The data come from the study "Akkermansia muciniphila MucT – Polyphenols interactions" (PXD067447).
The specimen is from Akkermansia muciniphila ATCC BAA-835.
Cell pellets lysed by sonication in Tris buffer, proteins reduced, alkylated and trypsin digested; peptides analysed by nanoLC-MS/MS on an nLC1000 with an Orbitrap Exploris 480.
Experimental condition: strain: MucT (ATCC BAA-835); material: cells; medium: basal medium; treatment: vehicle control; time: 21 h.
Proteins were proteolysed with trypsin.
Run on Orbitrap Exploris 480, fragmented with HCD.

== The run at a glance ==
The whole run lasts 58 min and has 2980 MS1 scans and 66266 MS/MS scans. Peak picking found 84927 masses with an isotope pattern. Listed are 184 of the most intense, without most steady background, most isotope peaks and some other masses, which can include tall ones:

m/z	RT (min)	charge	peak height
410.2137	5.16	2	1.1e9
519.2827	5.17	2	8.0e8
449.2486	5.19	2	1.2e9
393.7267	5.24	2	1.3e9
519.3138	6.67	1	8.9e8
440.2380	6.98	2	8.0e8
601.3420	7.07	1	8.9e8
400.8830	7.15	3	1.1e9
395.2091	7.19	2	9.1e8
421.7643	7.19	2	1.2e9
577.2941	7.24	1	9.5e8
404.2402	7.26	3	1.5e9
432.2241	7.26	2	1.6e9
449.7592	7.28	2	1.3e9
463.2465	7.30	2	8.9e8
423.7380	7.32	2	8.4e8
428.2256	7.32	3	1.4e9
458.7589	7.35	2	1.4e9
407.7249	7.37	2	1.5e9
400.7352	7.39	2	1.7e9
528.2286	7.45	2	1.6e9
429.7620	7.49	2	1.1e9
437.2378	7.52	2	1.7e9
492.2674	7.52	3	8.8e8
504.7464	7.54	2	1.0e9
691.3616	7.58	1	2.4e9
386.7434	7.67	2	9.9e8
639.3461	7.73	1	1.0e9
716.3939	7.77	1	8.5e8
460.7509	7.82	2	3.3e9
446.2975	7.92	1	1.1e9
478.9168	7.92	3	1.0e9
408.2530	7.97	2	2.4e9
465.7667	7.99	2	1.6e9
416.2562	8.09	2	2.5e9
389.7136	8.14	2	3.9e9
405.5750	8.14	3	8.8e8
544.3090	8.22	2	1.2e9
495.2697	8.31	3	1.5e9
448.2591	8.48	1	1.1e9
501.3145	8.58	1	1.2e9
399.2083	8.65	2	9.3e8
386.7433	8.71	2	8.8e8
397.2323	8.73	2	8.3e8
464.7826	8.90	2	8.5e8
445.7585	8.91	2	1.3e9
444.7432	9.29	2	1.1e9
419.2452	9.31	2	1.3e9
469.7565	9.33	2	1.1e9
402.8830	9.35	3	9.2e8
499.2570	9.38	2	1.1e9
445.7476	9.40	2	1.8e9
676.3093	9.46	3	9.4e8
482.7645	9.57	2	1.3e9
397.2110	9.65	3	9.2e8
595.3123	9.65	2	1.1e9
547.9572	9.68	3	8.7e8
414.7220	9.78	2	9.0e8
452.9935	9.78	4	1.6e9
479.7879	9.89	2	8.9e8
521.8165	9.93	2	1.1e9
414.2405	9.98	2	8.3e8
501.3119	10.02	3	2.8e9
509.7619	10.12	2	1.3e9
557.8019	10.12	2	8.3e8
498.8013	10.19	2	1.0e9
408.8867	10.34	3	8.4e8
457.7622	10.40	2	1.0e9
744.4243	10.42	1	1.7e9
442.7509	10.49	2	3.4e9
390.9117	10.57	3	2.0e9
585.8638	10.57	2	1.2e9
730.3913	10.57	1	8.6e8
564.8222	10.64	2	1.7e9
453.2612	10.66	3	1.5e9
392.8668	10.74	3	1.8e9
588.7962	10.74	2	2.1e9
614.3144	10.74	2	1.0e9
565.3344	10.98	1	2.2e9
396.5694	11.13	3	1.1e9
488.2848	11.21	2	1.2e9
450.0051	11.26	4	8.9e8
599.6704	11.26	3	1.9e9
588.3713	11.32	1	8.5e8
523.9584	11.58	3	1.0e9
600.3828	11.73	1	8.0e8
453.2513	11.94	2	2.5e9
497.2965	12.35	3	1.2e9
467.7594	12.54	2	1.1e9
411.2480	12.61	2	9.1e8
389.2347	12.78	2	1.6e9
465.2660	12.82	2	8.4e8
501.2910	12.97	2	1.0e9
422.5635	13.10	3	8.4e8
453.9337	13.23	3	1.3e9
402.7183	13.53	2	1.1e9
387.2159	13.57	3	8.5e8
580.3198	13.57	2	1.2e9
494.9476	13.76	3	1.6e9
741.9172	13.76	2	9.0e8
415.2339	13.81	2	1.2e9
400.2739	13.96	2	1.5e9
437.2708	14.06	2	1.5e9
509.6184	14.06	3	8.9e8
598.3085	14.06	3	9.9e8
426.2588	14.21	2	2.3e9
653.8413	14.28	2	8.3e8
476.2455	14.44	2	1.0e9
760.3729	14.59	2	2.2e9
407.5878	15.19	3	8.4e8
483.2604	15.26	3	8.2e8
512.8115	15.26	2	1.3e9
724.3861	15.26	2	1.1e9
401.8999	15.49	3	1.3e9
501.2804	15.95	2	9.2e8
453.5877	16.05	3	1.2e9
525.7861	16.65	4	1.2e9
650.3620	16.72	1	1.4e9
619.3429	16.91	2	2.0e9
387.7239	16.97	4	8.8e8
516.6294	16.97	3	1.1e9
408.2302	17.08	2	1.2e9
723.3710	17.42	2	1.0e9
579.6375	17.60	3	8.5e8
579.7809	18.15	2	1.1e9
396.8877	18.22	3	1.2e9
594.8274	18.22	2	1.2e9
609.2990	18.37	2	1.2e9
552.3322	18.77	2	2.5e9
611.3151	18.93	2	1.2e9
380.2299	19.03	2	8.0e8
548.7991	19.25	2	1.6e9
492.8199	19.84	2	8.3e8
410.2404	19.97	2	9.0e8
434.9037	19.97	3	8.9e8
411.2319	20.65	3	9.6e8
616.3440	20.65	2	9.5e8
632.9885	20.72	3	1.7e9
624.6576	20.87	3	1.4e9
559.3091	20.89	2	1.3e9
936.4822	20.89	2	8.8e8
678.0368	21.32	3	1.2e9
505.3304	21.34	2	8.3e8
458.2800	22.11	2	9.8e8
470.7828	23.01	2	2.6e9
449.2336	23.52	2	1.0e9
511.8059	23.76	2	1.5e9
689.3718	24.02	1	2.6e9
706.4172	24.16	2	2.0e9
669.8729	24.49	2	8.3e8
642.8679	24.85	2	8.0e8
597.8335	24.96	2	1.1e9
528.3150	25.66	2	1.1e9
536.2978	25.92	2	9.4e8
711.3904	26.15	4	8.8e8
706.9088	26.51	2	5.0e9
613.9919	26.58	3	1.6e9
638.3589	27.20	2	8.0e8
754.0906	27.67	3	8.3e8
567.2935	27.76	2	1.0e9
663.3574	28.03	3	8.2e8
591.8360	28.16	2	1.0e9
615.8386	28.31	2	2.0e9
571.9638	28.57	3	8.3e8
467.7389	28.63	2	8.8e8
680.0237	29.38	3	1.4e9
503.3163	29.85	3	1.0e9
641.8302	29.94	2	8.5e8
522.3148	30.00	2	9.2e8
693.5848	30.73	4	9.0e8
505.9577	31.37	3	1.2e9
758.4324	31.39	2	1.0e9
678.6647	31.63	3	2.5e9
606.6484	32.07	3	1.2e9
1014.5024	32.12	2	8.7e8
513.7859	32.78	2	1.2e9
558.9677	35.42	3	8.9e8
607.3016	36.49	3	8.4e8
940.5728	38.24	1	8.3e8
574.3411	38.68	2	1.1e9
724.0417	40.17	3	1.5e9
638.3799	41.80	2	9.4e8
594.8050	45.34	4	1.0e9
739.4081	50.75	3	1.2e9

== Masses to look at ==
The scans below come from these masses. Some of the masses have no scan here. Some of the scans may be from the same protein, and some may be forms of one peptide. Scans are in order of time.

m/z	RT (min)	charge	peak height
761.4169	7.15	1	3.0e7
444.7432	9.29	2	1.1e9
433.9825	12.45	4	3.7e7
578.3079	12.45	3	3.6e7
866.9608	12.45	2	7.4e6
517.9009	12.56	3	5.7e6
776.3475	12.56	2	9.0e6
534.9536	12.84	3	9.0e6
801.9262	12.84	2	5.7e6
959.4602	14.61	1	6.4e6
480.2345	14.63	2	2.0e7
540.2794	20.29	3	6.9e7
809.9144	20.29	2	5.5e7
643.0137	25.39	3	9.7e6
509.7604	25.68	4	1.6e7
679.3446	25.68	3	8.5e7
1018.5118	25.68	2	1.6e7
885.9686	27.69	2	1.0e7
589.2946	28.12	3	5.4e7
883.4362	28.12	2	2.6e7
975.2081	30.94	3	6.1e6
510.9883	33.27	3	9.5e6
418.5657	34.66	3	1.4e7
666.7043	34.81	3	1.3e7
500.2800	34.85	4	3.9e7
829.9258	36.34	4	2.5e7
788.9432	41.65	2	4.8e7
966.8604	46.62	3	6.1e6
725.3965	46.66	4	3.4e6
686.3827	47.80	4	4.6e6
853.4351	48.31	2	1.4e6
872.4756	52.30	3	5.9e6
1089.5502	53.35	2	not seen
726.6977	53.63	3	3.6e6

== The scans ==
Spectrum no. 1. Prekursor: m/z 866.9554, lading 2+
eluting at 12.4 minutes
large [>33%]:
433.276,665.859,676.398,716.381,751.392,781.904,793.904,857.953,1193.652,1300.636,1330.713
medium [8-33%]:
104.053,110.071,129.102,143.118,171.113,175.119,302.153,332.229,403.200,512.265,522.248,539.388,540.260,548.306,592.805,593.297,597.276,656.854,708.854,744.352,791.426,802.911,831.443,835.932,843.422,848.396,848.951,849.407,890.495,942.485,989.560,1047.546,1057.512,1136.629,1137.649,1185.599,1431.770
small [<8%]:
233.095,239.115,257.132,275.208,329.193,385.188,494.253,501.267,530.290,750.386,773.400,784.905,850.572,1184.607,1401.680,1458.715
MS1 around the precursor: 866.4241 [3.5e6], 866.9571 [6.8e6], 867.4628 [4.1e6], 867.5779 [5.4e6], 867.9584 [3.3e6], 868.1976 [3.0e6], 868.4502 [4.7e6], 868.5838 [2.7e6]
Likeliest peptide: AVMTHGFVVDKDTGKK
Est. probability: 99%
What each peak is: 275.21 is y2; 332.23 is y3; 433.28 is y4; 548.31 is y5; 676.40 is y6; 791.43 is y7; 890.50 is y8; 989.56 is y9; 1136.63 is y10; 1193.65 is y11; 1330.71 is y12; 665.86 is y12^2; 1431.77 is y13; 716.38 is y13^2; 781.90 is y14^2; 831.44 is y15^2; 171.11 is b2; 302.15 is b3; 403.20 is b4; 540.26 is b5; 597.28 is b6; 744.35 is b7; 843.42 is b8; 942.49 is b9; 1057.51 is b10; 1185.60 is b11; 1300.64 is b12; 1401.68 is b13; 1458.72 is b14; 793.90 is b15^2; 129.10 is y1-H2O; 530.29 is y5-H2O; 656.85 is y12-H2O^2; 385.19 is b4-H2O; 522.25 is b5-H2O; 784.91 is b15-H2O^2; 143.12 is a2; 512.27 is a5; 857.95 is prec-H2O^2; 233.10 is int MT; 239.12 is int TH; 104.05 is imm M; 110.07 is imm H

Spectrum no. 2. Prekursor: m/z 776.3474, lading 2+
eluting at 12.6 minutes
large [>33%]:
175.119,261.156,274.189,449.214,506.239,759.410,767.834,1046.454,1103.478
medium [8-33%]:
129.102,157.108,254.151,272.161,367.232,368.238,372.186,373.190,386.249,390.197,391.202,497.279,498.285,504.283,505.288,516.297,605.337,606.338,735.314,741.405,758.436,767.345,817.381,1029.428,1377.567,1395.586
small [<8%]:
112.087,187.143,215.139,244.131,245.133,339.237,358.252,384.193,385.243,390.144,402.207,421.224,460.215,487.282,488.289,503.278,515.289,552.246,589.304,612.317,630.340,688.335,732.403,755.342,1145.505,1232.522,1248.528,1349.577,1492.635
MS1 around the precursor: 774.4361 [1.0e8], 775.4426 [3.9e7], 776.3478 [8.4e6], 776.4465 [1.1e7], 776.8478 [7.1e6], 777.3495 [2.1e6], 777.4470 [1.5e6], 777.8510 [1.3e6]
Likeliest peptide: RYEPAAEGGDVCER
Est. probability: 99%
What each peak is: 175.12 is y1; 506.24 is y4; 735.31 is y7; 1103.48 is y11; 552.25 is y11^2; 1232.52 is y12; 1395.59 is y13; 449.21 is b3; 688.34 is b6; 817.38 is b7; 1046.45 is b10; 1248.53 is b12; 1377.57 is b13; 157.11 is y1-H2O; 390.14 is y3-NH3; 1029.43 is b10-NH3; 421.22 is a3; 1349.58 is a13; 767.35 is prec-H2O^2; 767.83 is prec-NH3^2; 112.09 is imm R-NH3

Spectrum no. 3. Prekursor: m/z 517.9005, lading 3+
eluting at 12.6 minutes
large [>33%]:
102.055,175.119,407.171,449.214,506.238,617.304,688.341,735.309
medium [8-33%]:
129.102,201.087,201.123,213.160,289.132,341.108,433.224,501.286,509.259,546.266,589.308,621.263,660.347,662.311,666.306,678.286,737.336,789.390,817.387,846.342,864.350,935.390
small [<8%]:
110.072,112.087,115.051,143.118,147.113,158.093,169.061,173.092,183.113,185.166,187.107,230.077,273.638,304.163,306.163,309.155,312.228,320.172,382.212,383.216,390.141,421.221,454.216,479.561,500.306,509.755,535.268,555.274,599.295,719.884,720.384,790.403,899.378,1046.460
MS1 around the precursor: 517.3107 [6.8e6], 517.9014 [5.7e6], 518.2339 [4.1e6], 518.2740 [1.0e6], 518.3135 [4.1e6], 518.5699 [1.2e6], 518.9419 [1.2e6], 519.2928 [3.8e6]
The same neutral mass as scan 2, at another charge and at about the same time. Recurring here: scan 2's b3, b6, b7, b10, y1, y4 and y7.
Likeliest peptide: RYEPAAEGGDVCER
Est. probability: 99%
What each peak is: 175.12 is y1; 304.16 is y2; 407.17 is y3; 506.24 is y4; 621.26 is y5; 678.29 is y6; 735.31 is y7; 864.35 is y8; 935.39 is y9; 320.17 is b2; 449.21 is b3; 546.27 is b4; 273.64 is b4^2; 617.30 is b5; 309.16 is b5^2; 688.34 is b6; 817.39 is b7; 1046.46 is b10; 158.09 is y1-NH3; 390.14 is y3-NH3; 846.34 is y8-H2O; 599.30 is b5-H2O; 421.22 is a3; 589.31 is a5; 660.35 is a6; 789.39 is a7; 115.05 is int GG; 173.09 is int AE-CO; 201.09 is int AE; 230.08 is int GGD; 102.06 is imm E; 112.09 is imm R-NH3

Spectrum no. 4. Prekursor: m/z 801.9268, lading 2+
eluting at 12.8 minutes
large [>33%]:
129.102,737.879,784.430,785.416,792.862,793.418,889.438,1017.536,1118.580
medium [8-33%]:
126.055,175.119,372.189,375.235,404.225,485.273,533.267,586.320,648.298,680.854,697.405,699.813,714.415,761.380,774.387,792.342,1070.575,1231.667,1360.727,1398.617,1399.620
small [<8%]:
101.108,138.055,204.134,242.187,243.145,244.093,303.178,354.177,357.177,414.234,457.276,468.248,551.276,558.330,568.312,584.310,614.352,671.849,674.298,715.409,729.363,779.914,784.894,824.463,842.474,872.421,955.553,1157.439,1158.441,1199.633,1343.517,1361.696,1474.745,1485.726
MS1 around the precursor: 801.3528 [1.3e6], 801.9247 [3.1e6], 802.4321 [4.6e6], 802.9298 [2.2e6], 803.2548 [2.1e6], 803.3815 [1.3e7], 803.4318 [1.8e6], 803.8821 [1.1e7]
Likeliest peptide: KNELTKQLDETGAR
Est. probability: 99%
What each peak is: 175.12 is y1; 303.18 is y3; 404.23 is y4; 533.27 is y5; 648.30 is y6; 761.38 is y7; 889.44 is y8; 1017.54 is y9; 1118.58 is y10; 1231.67 is y11; 680.85 is y12^2; 1474.75 is y13; 737.88 is y13^2; 243.15 is b2; 372.19 is b3; 485.27 is b4; 586.32 is b5; 714.42 is b6; 842.47 is b7; 955.55 is b8; 1070.58 is b9; 1199.63 is b10; 872.42 is y8-NH3; 551.28 is y10-NH3^2; 671.85 is y12-H2O^2; 729.36 is y13-NH3^2; 354.18 is b3-H2O; 468.25 is b4-NH3; 568.31 is b5-H2O; 824.46 is b7-H2O; 101.11 is a1; 457.28 is a4; 793.42 is prec-NH3^2; 244.09 is int NE; 357.18 is int NEL

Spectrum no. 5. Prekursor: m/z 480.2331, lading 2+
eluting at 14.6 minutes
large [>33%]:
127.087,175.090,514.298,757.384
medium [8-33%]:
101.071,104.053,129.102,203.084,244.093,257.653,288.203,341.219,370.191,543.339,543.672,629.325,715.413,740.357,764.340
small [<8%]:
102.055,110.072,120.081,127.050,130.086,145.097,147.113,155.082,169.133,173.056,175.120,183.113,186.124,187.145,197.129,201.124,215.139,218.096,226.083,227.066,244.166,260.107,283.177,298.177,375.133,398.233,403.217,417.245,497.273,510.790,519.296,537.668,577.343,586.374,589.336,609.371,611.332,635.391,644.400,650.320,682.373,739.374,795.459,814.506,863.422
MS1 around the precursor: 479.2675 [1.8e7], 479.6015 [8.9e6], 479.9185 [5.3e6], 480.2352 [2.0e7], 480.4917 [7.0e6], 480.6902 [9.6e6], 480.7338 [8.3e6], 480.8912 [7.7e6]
Likeliest peptide: AMQDPELR
Est. probability: 99%
What each peak is: 175.12 is y1; 288.20 is y2; 417.25 is y3; 514.30 is y4; 257.65 is y4^2; 629.33 is y5; 757.38 is y6; 203.08 is b2; 497.27 is y4-NH3; 739.37 is y6-H2O; 740.36 is y6-NH3; 370.19 is y6-H2O^2; 175.09 is a2; 244.09 is int QD; 260.11 is int MQ; 375.13 is int MQD; 101.07 is imm Q; 102.06 is imm E; 104.05 is imm M

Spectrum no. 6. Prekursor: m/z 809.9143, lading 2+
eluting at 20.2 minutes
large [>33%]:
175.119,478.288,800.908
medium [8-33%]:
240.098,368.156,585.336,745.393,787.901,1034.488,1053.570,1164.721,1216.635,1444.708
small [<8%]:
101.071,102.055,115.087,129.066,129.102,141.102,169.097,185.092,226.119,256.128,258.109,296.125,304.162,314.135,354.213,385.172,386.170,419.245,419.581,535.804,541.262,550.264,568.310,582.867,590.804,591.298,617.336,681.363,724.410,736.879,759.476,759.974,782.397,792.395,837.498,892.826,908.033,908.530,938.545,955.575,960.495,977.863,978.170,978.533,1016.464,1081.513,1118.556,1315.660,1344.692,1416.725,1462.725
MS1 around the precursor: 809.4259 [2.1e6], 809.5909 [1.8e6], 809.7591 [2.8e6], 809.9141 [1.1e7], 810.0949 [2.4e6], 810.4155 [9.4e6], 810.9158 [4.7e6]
Likeliest peptide: EQQYDTLRPAIER
Est. probability: 99%
What each peak is: 175.12 is y1; 304.16 is y2; 585.34 is y5; 955.58 is y8; 478.29 is y8^2; 535.80 is y9^2; 617.34 is y10^2; 681.36 is y11^2; 745.39 is y12^2; 258.11 is b2; 386.17 is b3; 1034.49 is b8; 1315.66 is b11; 1444.71 is b12; 568.31 is y5-NH3; 724.41 is y6-NH3; 837.50 is y7-NH3; 938.55 is y8-NH3; 1053.57 is y9-NH3; 1216.64 is y10-NH3; 1344.69 is y11-NH3; 736.88 is y12-NH3^2; 240.10 is b2-H2O; 368.16 is b3-H2O; 102.06 is a1; 800.91 is prec-H2O^2; 141.10 is int PA-CO; 169.10 is int PA; 101.07 is imm Q

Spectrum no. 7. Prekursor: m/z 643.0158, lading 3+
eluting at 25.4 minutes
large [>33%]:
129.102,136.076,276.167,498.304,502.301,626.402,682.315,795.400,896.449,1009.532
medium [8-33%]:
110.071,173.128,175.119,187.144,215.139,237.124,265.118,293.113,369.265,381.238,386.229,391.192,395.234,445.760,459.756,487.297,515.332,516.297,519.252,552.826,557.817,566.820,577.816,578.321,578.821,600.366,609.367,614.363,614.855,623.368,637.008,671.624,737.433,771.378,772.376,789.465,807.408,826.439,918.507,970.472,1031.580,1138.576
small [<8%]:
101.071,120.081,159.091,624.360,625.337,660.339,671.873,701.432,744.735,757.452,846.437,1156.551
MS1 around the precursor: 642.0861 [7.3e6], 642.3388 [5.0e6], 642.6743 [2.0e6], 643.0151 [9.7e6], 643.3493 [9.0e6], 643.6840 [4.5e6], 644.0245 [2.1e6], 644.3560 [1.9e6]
Likeliest peptide: RIVEKYELTLYQDTR
Est. probability: 99%
What each peak is: 175.12 is y1; 276.17 is y2; 391.19 is y3; 519.25 is y4; 682.32 is y5; 795.40 is y6; 896.45 is y7; 1009.53 is y8; 1138.58 is y9; 369.27 is b3; 498.30 is b4; 626.40 is b5; 789.47 is b6; 395.23 is b6^2; 918.51 is b7; 459.76 is b7^2; 1031.58 is b8; 516.30 is b8^2; 566.82 is b9^2; 623.37 is b10^2; 826.44 is b13^2; 771.38 is y12-NH3^2; 609.37 is b5-NH3; 386.23 is b6-H2O^2; 557.82 is b9-H2O^2; 614.36 is b10-H2O^2; 614.86 is b10-NH3^2; 637.01 is prec-H2O^3; 187.14 is int LT-CO; 215.14 is int LT; 265.12 is int YE-CO; 293.11 is int YE; 101.07 is imm Q; 136.08 is imm Y
Another precursor seems to contribute: KWYFGAGGSVGR [z=2] - 660.34 is y8; 807.41 is y9; 970.47 is y10; 1156.55 is y11

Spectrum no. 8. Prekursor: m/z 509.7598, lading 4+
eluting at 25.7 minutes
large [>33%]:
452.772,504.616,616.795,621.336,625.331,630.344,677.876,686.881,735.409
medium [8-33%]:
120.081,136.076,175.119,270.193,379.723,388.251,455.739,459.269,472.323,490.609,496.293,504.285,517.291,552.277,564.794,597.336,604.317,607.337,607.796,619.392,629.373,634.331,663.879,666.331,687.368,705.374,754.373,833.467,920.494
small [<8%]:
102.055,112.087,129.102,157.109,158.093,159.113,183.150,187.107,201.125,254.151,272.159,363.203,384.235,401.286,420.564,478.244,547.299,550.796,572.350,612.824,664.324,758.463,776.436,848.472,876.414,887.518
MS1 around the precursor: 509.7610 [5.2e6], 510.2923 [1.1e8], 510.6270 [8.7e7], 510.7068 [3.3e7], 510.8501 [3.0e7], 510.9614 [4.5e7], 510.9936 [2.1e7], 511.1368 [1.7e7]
Likeliest peptide: NRIYGTVEARPDWCISR
Est. probability: 99%
What each peak is: 175.12 is y1; 478.24 is y4; 664.32 is y5; 552.28 is y9^2; 616.80 is y10^2; 666.33 is y11^2; 384.24 is b3; 547.30 is b4; 604.32 is b5; 705.37 is b6; 157.11 is y1-H2O; 158.09 is y1-NH3; 607.80 is y10-H2O^2; 102.06 is imm E; 112.09 is imm R-NH3; 136.08 is imm Y
Another precursor seems to contribute: RIPEEERFALLR [z=3] - 270.19 is b2; 401.29 is y3; 472.32 is y4; 619.39 is y5; 625.33 is b5; 754.37 is b6

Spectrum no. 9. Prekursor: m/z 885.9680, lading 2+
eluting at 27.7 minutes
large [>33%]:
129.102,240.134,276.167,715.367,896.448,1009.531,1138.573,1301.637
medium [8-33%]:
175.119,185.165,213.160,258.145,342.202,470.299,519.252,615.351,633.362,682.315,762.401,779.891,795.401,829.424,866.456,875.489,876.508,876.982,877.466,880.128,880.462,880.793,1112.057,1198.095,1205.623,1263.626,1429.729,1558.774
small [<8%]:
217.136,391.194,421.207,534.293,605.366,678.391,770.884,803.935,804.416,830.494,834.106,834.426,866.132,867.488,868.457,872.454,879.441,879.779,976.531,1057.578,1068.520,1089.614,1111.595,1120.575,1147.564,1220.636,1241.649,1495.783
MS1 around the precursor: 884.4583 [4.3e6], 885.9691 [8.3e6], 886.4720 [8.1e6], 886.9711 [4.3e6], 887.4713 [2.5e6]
Relative to scan 7, the neutral mass is about 156.10 Da lighter. The peaks in common include scan 7's y2, y3, y4, y5, y6, y7, y8 and y9. Shifted by that mass: that scan's b3 to 213.16 (b2 here), b4 to 342.20 (b3 here), b5 to 470.30 (b4 here), b6 to 633.36 (b5 here), b7 to 762.40 (b6 here).
Likeliest peptide: IVEKYELTLYQDTR
Est. probability: 99%
What each peak is: 175.12 is y1; 276.17 is y2; 391.19 is y3; 519.25 is y4; 682.32 is y5; 795.40 is y6; 896.45 is y7; 1009.53 is y8; 1138.57 is y9; 1301.64 is y10; 1429.73 is y11; 715.37 is y11^2; 1558.77 is y12; 779.89 is y12^2; 829.42 is y13^2; 213.16 is b2; 342.20 is b3; 470.30 is b4; 633.36 is b5; 762.40 is b6; 875.49 is b7; 976.53 is b8; 1089.61 is b9; 770.88 is y12-H2O^2; 615.35 is b5-H2O; 185.17 is a2; 605.37 is a5; 240.13 is int EK-H2O; 258.15 is int EK; 421.21 is int EKY; 534.29 is int KYEL

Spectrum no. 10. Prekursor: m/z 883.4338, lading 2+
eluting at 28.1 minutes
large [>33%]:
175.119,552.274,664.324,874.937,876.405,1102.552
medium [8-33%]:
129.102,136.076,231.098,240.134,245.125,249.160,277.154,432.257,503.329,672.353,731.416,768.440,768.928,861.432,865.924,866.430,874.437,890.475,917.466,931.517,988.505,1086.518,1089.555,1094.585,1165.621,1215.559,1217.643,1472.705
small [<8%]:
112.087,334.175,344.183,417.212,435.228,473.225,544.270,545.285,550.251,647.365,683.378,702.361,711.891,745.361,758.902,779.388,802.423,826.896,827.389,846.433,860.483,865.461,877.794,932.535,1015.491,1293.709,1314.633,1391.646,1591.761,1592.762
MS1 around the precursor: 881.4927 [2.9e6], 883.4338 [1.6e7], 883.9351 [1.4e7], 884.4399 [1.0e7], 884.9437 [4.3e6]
Relative to scan 8, this peptide measures about 270.16 Da lighter. Shared peaks include scan 8's y1, y5 and y9^2. Moved by the same mass: scan 8's b6 to 435.23 (b4 here).
Likeliest peptide: IYGTVEARPDWCISR
Est. probability: 90%
What each peak is: 175.12 is y1; 664.32 is y5; 876.41 is y7; 552.27 is y9^2; 745.36 is y13^2; 826.90 is y14^2; 277.15 is b2; 334.18 is b3; 435.23 is b4; 890.48 is b8; 1102.55 is b10; 1391.65 is b12; 1591.76 is b14; 245.13 is y2-NH3; 1086.52 is y9-NH3; 1215.56 is y10-NH3; 1314.63 is y11-NH3; 1472.71 is y13-NH3; 417.21 is b4-H2O; 249.16 is a2; 874.44 is prec-H2O^2; 112.09 is imm R-NH3; 136.08 is imm Y; 874.94 is prec-H2O^2 iso1; 1592.76 is b14 iso1

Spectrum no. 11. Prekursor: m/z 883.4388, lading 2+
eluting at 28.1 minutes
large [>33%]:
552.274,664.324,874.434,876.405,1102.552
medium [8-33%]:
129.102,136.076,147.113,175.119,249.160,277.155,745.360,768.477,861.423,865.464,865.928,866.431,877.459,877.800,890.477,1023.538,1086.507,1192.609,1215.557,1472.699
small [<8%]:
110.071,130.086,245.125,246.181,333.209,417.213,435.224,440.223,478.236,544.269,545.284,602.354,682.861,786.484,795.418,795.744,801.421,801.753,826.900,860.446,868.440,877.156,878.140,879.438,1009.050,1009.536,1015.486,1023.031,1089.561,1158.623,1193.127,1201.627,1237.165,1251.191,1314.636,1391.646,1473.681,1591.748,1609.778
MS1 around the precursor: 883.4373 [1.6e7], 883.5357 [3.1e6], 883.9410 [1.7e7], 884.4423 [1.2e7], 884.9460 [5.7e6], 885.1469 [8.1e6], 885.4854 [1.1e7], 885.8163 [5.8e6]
The same precursor as scan 10 and at about the same time. Recurring here: scan 10's b12, b14, y1, y5, y7, y9^2, y13^2 and y14^2.
Likeliest peptide: IYGTVEARPDWCISR
Est. probability: 99%
What each peak is: 175.12 is y1; 664.32 is y5; 876.41 is y7; 552.27 is y9^2; 745.36 is y13^2; 826.90 is y14^2; 277.16 is b2; 435.22 is b4; 890.48 is b8; 1102.55 is b10; 1391.65 is b12; 1591.75 is b14; 245.13 is y2-NH3; 1015.49 is y8-NH3; 1086.51 is y9-NH3; 1215.56 is y10-NH3; 1314.64 is y11-NH3; 1472.70 is y13-NH3; 417.21 is b4-H2O; 249.16 is a2; 874.43 is prec-H2O^2; 440.22 is int ARPD; 136.08 is imm Y

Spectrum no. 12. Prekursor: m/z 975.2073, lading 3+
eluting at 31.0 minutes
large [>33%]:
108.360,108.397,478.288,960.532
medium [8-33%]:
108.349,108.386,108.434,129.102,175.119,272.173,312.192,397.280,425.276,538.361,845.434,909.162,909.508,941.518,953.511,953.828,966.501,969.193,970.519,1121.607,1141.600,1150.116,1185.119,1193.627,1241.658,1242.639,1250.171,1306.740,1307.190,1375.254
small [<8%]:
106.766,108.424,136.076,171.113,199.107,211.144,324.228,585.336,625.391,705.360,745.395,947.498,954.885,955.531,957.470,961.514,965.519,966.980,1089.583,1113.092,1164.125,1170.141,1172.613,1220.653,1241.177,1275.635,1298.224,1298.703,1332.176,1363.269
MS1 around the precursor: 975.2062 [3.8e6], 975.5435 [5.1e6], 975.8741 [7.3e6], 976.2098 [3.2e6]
Relative to scan 6, the neutral mass is about 1304.79 Da heavier. The peaks in common include that scan's y1, y5, y8^2 and y12^2.
Likeliest peptide: TPLIISGPAVVTREQQYDTLRPAIER
Est. probability: 90%
What each peak is: 175.12 is y1; 585.34 is y5; 478.29 is y8^2; 745.40 is y12^2; 1121.61 is y19^2; 1150.12 is y20^2; 1193.63 is y21^2; 1250.17 is y22^2; 1363.27 is y24^2; 941.52 is y25^3; 199.11 is b2; 312.19 is b3; 425.28 is b4; 538.36 is b5; 625.39 is b6; 1170.14 is b21^2; 1375.25 is b25^2; 1113.09 is y19-NH3^2; 1141.60 is y20-NH3^2; 1185.12 is y21-NH3^2; 1241.18 is y22-H2O^2; 1241.66 is y22-NH3^2; 171.11 is a2; 397.28 is a4; 969.19 is prec-H2O^3; 211.14 is int PL; 324.23 is int PLI; 136.08 is imm Y

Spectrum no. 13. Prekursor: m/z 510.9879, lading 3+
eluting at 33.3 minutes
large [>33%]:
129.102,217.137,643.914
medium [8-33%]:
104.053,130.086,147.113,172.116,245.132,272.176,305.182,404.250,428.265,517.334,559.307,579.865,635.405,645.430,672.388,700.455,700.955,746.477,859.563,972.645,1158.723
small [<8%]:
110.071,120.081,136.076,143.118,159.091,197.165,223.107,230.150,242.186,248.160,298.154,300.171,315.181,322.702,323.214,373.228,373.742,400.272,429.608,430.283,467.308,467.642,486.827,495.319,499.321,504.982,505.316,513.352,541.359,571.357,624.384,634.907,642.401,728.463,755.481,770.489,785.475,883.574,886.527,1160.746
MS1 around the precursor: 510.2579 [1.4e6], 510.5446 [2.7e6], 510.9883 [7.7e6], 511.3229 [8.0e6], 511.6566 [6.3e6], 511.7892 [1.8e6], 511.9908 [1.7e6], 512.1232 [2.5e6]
Likeliest peptide: MIKWILTKIVGTK
Est. probability: 99%
What each peak is: 147.11 is y1; 248.16 is y2; 305.18 is y3; 404.25 is y4; 517.33 is y5; 645.43 is y6; 746.48 is y7; 373.74 is y7^2; 859.56 is y8; 430.28 is y8^2; 972.65 is y9; 486.83 is y9^2; 1158.72 is y10; 579.87 is y10^2; 643.91 is y11^2; 429.61 is y11^3; 700.46 is y12^2; 467.31 is y12^3; 245.13 is b2; 373.23 is b3; 559.31 is b4; 672.39 is b5; 785.48 is b6; 886.53 is b7; 642.40 is b11^2; 129.10 is y1-H2O; 130.09 is y1-NH3; 230.15 is y2-H2O; 499.32 is y5-H2O; 728.46 is y7-H2O; 571.36 is y10-NH3^2; 634.91 is y11-H2O^2; 635.41 is y11-NH3^2; 217.14 is a2; 504.98 is prec-H2O^3; 242.19 is int IK; 272.18 is int WI-CO; 300.17 is int WI; 315.18 is int KW; 428.27 is int IKW; 104.05 is imm M; 159.09 is imm W; 467.64 is y12^3 iso1; 505.32 is prec-H2O^3 iso1; 700.96 is y12^2 iso1

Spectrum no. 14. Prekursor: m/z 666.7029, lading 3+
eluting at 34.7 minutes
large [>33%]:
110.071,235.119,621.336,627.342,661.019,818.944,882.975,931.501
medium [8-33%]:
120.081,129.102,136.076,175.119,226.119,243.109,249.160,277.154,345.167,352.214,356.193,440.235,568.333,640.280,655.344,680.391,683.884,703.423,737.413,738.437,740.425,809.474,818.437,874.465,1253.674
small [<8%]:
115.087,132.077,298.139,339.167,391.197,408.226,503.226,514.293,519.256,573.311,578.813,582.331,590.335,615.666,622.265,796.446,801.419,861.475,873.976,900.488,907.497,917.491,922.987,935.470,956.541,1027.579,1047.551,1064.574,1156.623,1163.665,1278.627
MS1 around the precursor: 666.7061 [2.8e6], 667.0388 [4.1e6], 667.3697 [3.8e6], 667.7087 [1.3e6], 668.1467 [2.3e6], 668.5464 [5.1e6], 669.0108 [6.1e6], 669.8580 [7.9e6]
Likeliest peptide: YLNQILPEAFAAVKHGAR
Est. probability: 99%
What each peak is: 175.12 is y1; 440.24 is y4; 568.33 is y5; 738.44 is y7; 809.47 is y8; 956.54 is y9; 1027.58 is y10; 514.29 is y10^2; 1156.62 is y11; 578.81 is y11^2; 1253.67 is y12; 627.34 is y12^2; 683.88 is y13^2; 740.43 is y14^2; 861.48 is y16^2; 277.15 is b2; 391.20 is b3; 519.26 is b4; 249.16 is a2; 243.11 is int NQ; 298.14 is int PEA; 356.19 is int LNQ; 110.07 is imm H; 120.08 is imm F; 136.08 is imm Y

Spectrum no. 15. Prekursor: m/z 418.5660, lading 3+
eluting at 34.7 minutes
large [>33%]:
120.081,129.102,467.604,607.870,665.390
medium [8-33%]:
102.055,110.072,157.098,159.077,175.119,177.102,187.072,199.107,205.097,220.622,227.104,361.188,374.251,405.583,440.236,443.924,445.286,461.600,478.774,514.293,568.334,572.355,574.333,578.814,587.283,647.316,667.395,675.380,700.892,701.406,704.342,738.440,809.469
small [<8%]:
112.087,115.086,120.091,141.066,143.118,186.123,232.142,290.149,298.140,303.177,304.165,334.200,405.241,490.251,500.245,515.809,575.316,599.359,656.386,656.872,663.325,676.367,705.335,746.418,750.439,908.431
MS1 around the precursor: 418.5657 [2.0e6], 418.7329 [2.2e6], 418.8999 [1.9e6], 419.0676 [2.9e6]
Against scan 14, the neutral mass is about 744.41 Da lighter. Recurring here: that scan's y1, y4, y5, y7, y8, y10^2 and y11^2.
Likeliest peptide: PEAFAAVKHGAR
Est. probability: 99%
What each peak is: 175.12 is y1; 303.18 is y3; 440.24 is y4; 220.62 is y4^2; 568.33 is y5; 667.40 is y6; 334.20 is y6^2; 738.44 is y7; 809.47 is y8; 405.24 is y8^2; 478.77 is y9^2; 514.29 is y10^2; 578.81 is y11^2; 227.10 is b2; 298.14 is b3; 587.28 is b6; 199.11 is a2; 290.15 is int AFA; 361.19 is int AFAA; 102.06 is imm E; 110.07 is imm H; 112.09 is imm R-NH3; 120.08 is imm F

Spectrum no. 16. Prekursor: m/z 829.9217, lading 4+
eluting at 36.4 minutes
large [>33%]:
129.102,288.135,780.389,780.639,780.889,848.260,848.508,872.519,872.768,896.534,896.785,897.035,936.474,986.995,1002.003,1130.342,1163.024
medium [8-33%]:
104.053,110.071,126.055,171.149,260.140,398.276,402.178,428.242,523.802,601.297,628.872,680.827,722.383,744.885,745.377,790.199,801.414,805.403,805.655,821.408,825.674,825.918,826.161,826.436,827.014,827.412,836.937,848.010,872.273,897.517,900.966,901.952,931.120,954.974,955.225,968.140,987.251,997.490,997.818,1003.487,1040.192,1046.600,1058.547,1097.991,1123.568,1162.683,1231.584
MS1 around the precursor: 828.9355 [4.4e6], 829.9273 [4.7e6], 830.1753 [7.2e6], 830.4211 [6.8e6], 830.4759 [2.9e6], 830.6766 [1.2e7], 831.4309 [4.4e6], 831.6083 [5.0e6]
Likeliest peptide: VVKAQTDLCNELMAQALKAQEEGRTEEVGR
Est. probability: 90%
What each peak is: 680.83 is y12^2; 744.89 is y13^2; 801.41 is y14^2; 836.94 is y15^2; 900.97 is y16^2; 936.47 is y17^2; 1002.00 is y18^2; 1058.55 is y19^2; 1231.58 is y22^2; 821.41 is y22^3; 931.12 is y25^3; 997.49 is y27^3; 1040.19 is y28^3; 780.39 is y28^4; 398.28 is b4; 601.30 is b11^2; 805.40 is b22^3; 171.15 is a2; 825.67 is prec-NH3^4; 104.05 is imm M; 780.64 is y28^4 iso1; 780.89 is y28^4 iso2; 825.92 is prec-NH3^4 iso1; 997.82 is y27^3 iso1

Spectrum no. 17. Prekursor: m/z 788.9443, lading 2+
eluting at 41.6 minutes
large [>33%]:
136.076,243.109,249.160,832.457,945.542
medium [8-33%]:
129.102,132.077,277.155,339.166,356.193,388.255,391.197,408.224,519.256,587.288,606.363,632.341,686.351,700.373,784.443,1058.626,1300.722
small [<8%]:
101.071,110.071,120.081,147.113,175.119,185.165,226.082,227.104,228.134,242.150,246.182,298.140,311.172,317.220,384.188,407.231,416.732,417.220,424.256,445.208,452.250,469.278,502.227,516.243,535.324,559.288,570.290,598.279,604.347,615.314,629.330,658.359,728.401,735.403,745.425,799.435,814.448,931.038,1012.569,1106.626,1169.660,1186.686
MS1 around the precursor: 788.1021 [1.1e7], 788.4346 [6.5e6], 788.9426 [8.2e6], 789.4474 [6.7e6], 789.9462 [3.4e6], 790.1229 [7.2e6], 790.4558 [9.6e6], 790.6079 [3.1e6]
Compared with scan 14, the neutral mass is about 421.21 Da lighter. The peaks in common include that scan's b2, b3 and b4. Shifted by that mass: scan 14's y7 to 317.22 (y3 here), y8 to 388.26 (y4 here), y9 to 535.32 (y5 here), y10 to 606.36 (y6 here), y11 to 735.40 (y7 here).
Likeliest peptide: YLNQILPEAFAAVK
Est. probability: 99%
What each peak is: 147.11 is y1; 246.18 is y2; 317.22 is y3; 388.26 is y4; 535.32 is y5; 606.36 is y6; 735.40 is y7; 832.46 is y8; 416.73 is y8^2; 945.54 is y9; 1058.63 is y10; 1186.69 is y11; 1300.72 is y12; 277.16 is b2; 391.20 is b3; 519.26 is b4; 632.34 is b5; 745.43 is b6; 129.10 is y1-H2O; 814.45 is y8-H2O; 1169.66 is y11-NH3; 502.23 is b4-NH3; 615.31 is b5-NH3; 728.40 is b6-NH3; 249.16 is a2; 604.35 is a5; 227.10 is int PE; 228.13 is int LN; 242.15 is int QI; 243.11 is int NQ; 298.14 is int PEA; 356.19 is int LNQ; 445.21 is int PEAF; 469.28 is int LNQI; 516.24 is int PEAFA; 101.07 is imm Q; 120.08 is imm F; 136.08 is imm Y

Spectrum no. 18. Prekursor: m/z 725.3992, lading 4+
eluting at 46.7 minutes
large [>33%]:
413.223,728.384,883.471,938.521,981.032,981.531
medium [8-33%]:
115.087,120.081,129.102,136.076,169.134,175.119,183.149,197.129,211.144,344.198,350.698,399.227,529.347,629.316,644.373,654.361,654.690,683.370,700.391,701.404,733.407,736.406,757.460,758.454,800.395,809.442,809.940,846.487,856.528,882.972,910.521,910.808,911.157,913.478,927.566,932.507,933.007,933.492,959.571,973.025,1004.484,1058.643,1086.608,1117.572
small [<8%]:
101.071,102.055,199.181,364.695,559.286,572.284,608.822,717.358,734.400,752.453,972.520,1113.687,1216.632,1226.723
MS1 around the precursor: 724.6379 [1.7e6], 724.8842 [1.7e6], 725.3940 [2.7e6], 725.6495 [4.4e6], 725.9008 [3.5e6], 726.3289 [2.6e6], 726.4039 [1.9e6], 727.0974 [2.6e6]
Likeliest peptide: QRTWGVPLPVFFDENGKAVLDAALVR
Est. probability: 99%
What each peak is: 175.12 is y1; 529.35 is y5; 644.37 is y6; 757.46 is y7; 856.53 is y8; 927.57 is y9; 1226.72 is y12; 809.44 is y15^2; 882.97 is y16^2; 932.51 is y17^2; 981.03 is y18^2; 654.36 is y18^3; 629.32 is b5; 728.38 is b6; 364.70 is b6^2; 413.22 is b7^2; 938.52 is b8; 972.52 is y18-NH3^2; 101.07 is a1; 700.39 is a6; 169.13 is int VP-CO; 183.15 is int PL-CO; 197.13 is int VP; 211.14 is int PL; 344.20 is int PVF; 399.23 is int AVLD; 701.40 is int PLPVFF; 102.06 is imm E; 120.08 is imm F; 809.94 is y15^2 iso1; 883.47 is y16^2 iso1; 973.03 is y18-NH3^2 iso1; 981.53 is y18^2 iso1

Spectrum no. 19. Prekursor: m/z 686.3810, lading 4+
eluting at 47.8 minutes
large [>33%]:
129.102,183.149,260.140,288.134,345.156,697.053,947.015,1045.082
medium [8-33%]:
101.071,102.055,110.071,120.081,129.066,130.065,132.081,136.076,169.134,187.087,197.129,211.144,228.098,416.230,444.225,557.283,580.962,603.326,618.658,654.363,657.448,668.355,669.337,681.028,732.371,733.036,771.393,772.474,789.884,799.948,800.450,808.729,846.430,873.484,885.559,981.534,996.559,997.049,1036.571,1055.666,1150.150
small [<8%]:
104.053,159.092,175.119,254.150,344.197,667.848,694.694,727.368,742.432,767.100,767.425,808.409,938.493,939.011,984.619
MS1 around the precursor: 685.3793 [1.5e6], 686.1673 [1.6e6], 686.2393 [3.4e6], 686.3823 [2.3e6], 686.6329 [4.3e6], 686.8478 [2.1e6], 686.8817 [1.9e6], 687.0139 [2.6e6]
Likeliest peptide: TWGVPLPVFFDENGKAVLDAALVRK
Est. probability: 99%
What each peak is: 657.45 is y6; 772.47 is y7; 885.56 is y8; 984.62 is y9; 1055.67 is y10; 742.43 is y14^2; 799.95 is y15^2; 873.48 is y16^2; 947.02 is y17^2; 996.56 is y18^2; 1045.08 is y19^2; 697.05 is y19^3; 1150.15 is y21^2; 767.10 is y21^3; 288.13 is b2; 345.16 is b3; 444.23 is b4; 654.36 is b6; 129.10 is y1-H2O; 938.49 is y17-NH3^2; 1036.57 is y19-NH3^2; 260.14 is a2; 416.23 is a4; 169.13 is int VP-CO; 183.15 is int PL-CO; 197.13 is int VP; 211.14 is int PL; 254.15 is int GVP; 344.20 is int PVF; 102.06 is imm E; 120.08 is imm F; 159.09 is imm W; 800.45 is y15^2 iso1

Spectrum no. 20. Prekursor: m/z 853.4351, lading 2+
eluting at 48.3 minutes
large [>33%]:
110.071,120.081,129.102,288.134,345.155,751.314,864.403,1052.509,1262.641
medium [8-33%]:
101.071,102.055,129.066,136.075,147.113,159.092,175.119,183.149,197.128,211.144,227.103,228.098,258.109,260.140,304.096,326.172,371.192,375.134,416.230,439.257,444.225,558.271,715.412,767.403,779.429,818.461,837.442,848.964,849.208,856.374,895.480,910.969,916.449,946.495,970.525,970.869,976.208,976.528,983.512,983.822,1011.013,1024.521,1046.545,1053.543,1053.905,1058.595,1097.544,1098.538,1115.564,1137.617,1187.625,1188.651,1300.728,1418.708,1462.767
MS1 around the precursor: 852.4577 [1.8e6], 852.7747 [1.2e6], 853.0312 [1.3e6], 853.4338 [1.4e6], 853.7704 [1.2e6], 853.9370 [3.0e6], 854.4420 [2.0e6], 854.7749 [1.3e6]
Against scan 19, the neutral mass is about 1036.64 Da lighter. Recurring here: scan 19's b2, b3 and b4.
Likeliest peptide: TWGVPLPVFFDENGK
Est. probability: 90%
What each peak is: 147.11 is y1; 856.37 is y7; 1052.51 is y9; 1262.64 is y11; 288.13 is b2; 345.16 is b3; 444.23 is b4; 129.10 is y1-H2O; 260.14 is a2; 416.23 is a4; 102.06 is imm E; 120.08 is imm F; 159.09 is imm W

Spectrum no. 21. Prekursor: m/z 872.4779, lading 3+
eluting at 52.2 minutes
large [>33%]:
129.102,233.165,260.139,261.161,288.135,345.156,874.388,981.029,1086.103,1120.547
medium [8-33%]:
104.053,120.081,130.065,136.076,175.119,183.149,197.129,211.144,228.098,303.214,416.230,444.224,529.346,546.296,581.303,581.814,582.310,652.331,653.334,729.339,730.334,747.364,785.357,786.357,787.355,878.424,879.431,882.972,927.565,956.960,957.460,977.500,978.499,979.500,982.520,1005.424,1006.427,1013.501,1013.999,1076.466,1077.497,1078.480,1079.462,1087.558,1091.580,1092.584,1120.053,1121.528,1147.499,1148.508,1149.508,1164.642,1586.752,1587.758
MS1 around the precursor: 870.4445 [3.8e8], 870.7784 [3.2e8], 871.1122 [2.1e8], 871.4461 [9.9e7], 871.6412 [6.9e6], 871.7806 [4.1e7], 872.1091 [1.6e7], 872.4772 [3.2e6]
Likeliest peptide: TWGVPLPVFFDENGKAVLDAALVR selected as M+1
Est. probability: 90%
What each peak is: 175.12 is y1; 529.35 is y5; 927.57 is y9; 882.97 is y16^2; 981.03 is y18^2; 1086.10 is y20^2; 288.14 is b2; 345.16 is b3; 444.22 is b4; 260.14 is a2; 416.23 is a4; 120.08 is imm F

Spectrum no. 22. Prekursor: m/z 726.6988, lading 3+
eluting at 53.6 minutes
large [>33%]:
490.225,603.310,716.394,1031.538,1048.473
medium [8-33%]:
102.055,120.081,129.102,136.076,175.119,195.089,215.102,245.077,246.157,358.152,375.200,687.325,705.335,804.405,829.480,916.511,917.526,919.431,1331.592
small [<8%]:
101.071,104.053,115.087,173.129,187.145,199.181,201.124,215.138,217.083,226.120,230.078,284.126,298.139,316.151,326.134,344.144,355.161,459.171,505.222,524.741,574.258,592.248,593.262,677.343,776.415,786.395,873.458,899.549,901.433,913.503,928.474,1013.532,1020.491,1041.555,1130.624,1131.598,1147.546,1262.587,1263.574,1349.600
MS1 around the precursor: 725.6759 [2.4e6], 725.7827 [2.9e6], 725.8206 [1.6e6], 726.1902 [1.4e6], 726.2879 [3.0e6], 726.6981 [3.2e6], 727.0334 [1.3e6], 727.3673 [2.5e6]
Likeliest peptide: GHYFSIVDEVDSILIDEAR
Est. probability: 99%
What each peak is: 175.12 is y1; 246.16 is y2; 375.20 is y3; 490.23 is y4; 603.31 is y5; 716.39 is y6; 829.48 is y7; 916.51 is y8; 1031.54 is y9; 195.09 is b2; 358.15 is b3; 505.22 is b4; 592.25 is b5; 705.34 is b6; 804.41 is b7; 919.43 is b8; 1048.47 is b9; 524.74 is b9^2; 1147.55 is b10; 1349.60 is b12; 1013.53 is y9-H2O; 687.33 is b6-H2O; 786.40 is b7-H2O; 901.43 is b8-H2O; 1331.59 is b12-H2O; 677.34 is a6; 776.42 is a7; 173.13 is int SI-CO; 201.12 is int SI; 215.10 is int VD; 217.08 is int DE-CO; 245.08 is int DE; 298.14 is int DSI-H2O; 316.15 is int DSI; 326.13 is int VDE-H2O; 344.14 is int VDE; 459.17 is int DEVD; 102.06 is imm E; 120.08 is imm F; 136.08 is imm Y

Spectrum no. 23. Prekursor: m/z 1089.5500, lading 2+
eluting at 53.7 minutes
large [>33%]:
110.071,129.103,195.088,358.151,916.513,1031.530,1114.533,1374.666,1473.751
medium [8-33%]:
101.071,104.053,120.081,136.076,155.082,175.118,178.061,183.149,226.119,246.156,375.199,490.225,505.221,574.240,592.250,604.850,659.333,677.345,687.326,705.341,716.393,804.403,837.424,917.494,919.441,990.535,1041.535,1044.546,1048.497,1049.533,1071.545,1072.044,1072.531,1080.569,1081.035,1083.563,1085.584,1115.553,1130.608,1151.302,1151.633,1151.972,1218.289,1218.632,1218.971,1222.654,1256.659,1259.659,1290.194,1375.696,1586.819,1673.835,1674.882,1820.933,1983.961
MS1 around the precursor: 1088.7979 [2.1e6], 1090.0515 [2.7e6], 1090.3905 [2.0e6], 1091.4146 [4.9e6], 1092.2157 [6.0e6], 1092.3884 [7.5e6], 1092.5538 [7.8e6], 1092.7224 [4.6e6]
The same neutral mass as scan 22, at another charge and at about the same time. Shared peaks include scan 22's b8, y1, y2, y3, y4, y6, y8 and y9.
Likeliest peptide: GHYFSIVDEVDSILIDEAR
Est. probability: 90%
What each peak is: 175.12 is y1; 246.16 is y2; 375.20 is y3; 490.23 is y4; 716.39 is y6; 916.51 is y8; 1031.53 is y9; 1130.61 is y10; 1259.66 is y11; 1374.67 is y12; 1473.75 is y13; 1586.82 is y14; 1673.84 is y15; 837.42 is y15^2; 1820.93 is y16; 1983.96 is y17; 195.09 is b2; 358.15 is b3; 505.22 is b4; 592.25 is b5; 705.34 is b6; 804.40 is b7; 919.44 is b8; 574.24 is b5-H2O; 687.33 is b6-H2O; 677.35 is a6; 1081.04 is prec-NH3^2; 110.07 is imm H; 120.08 is imm F; 136.08 is imm Y

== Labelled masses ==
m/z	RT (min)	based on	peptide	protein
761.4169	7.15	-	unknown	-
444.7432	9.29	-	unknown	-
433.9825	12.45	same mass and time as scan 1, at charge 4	AVMTHGFVVDKDTGKK	ileS
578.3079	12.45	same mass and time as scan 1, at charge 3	AVMTHGFVVDKDTGKK	ileS
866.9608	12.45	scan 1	AVMTHGFVVDKDTGKK	ileS
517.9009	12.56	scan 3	RYEPAAEGGDVCER	ileS
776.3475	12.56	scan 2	RYEPAAEGGDVCER	ileS
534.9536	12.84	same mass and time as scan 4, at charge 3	KNELTKQLDETGAR	secA
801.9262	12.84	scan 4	KNELTKQLDETGAR	secA
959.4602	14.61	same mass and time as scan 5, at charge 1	AMQDPELR	secA
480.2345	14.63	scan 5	AMQDPELR	secA
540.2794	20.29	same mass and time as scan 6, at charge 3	EQQYDTLRPAIER	secA
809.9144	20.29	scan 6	EQQYDTLRPAIER	secA
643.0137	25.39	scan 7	RIVEKYELTLYQDTR	secA
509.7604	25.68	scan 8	NRIYGTVEARPDWCISR	ileS
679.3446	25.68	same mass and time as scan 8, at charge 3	NRIYGTVEARPDWCISR	ileS
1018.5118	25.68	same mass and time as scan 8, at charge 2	NRIYGTVEARPDWCISR	ileS
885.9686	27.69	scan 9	IVEKYELTLYQDTR	secA
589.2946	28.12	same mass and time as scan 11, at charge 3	IYGTVEARPDWCISR	ileS
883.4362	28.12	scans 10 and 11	IYGTVEARPDWCISR	ileS
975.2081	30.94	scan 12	TPLIISGPAVVTREQQYDTLRPAIER	secA
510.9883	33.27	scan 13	MIKWILTKIVGTK	secA
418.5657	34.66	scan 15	PEAFAAVKHGAR	secA
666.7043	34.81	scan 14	YLNQILPEAFAAVKHGAR	secA
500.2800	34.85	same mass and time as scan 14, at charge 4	YLNQILPEAFAAVKHGAR	secA
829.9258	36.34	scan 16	VVKAQTDLCNELMAQALKAQEEGRTEEVGR	secA
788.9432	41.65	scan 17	YLNQILPEAFAAVK	secA
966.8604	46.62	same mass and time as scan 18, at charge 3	QRTWGVPLPVFFDENGKAVLDAALVR	ileS
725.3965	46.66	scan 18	QRTWGVPLPVFFDENGKAVLDAALVR	ileS
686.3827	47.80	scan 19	TWGVPLPVFFDENGKAVLDAALVRK	ileS
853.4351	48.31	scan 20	TWGVPLPVFFDENGK	ileS
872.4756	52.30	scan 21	TWGVPLPVFFDENGKAVLDAALVR selected as M+1	-
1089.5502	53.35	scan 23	GHYFSIVDEVDSILIDEAR	secA
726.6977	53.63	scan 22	GHYFSIVDEVDSILIDEAR	secA

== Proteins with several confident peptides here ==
- Scans 1, 2, 3, 8, 10, 11, 18, 19 and 20: 7 peptides of Isoleucine--tRNA ligase (ileS, A0AAX0WQ46). These scans cover residues 445-488, 582-597 and 890-903 of its 909 residues.
- Scans 4, 5, 6, 7, 9, 12, 13, 14, 15, 16, 17, 22 and 23: 12 peptides of Protein translocase subunit SecA (secA, B2UPV6). These scans cover residues 1-13, 128-145, 285-359, 377-399 and 466-479 of its 1117 residues.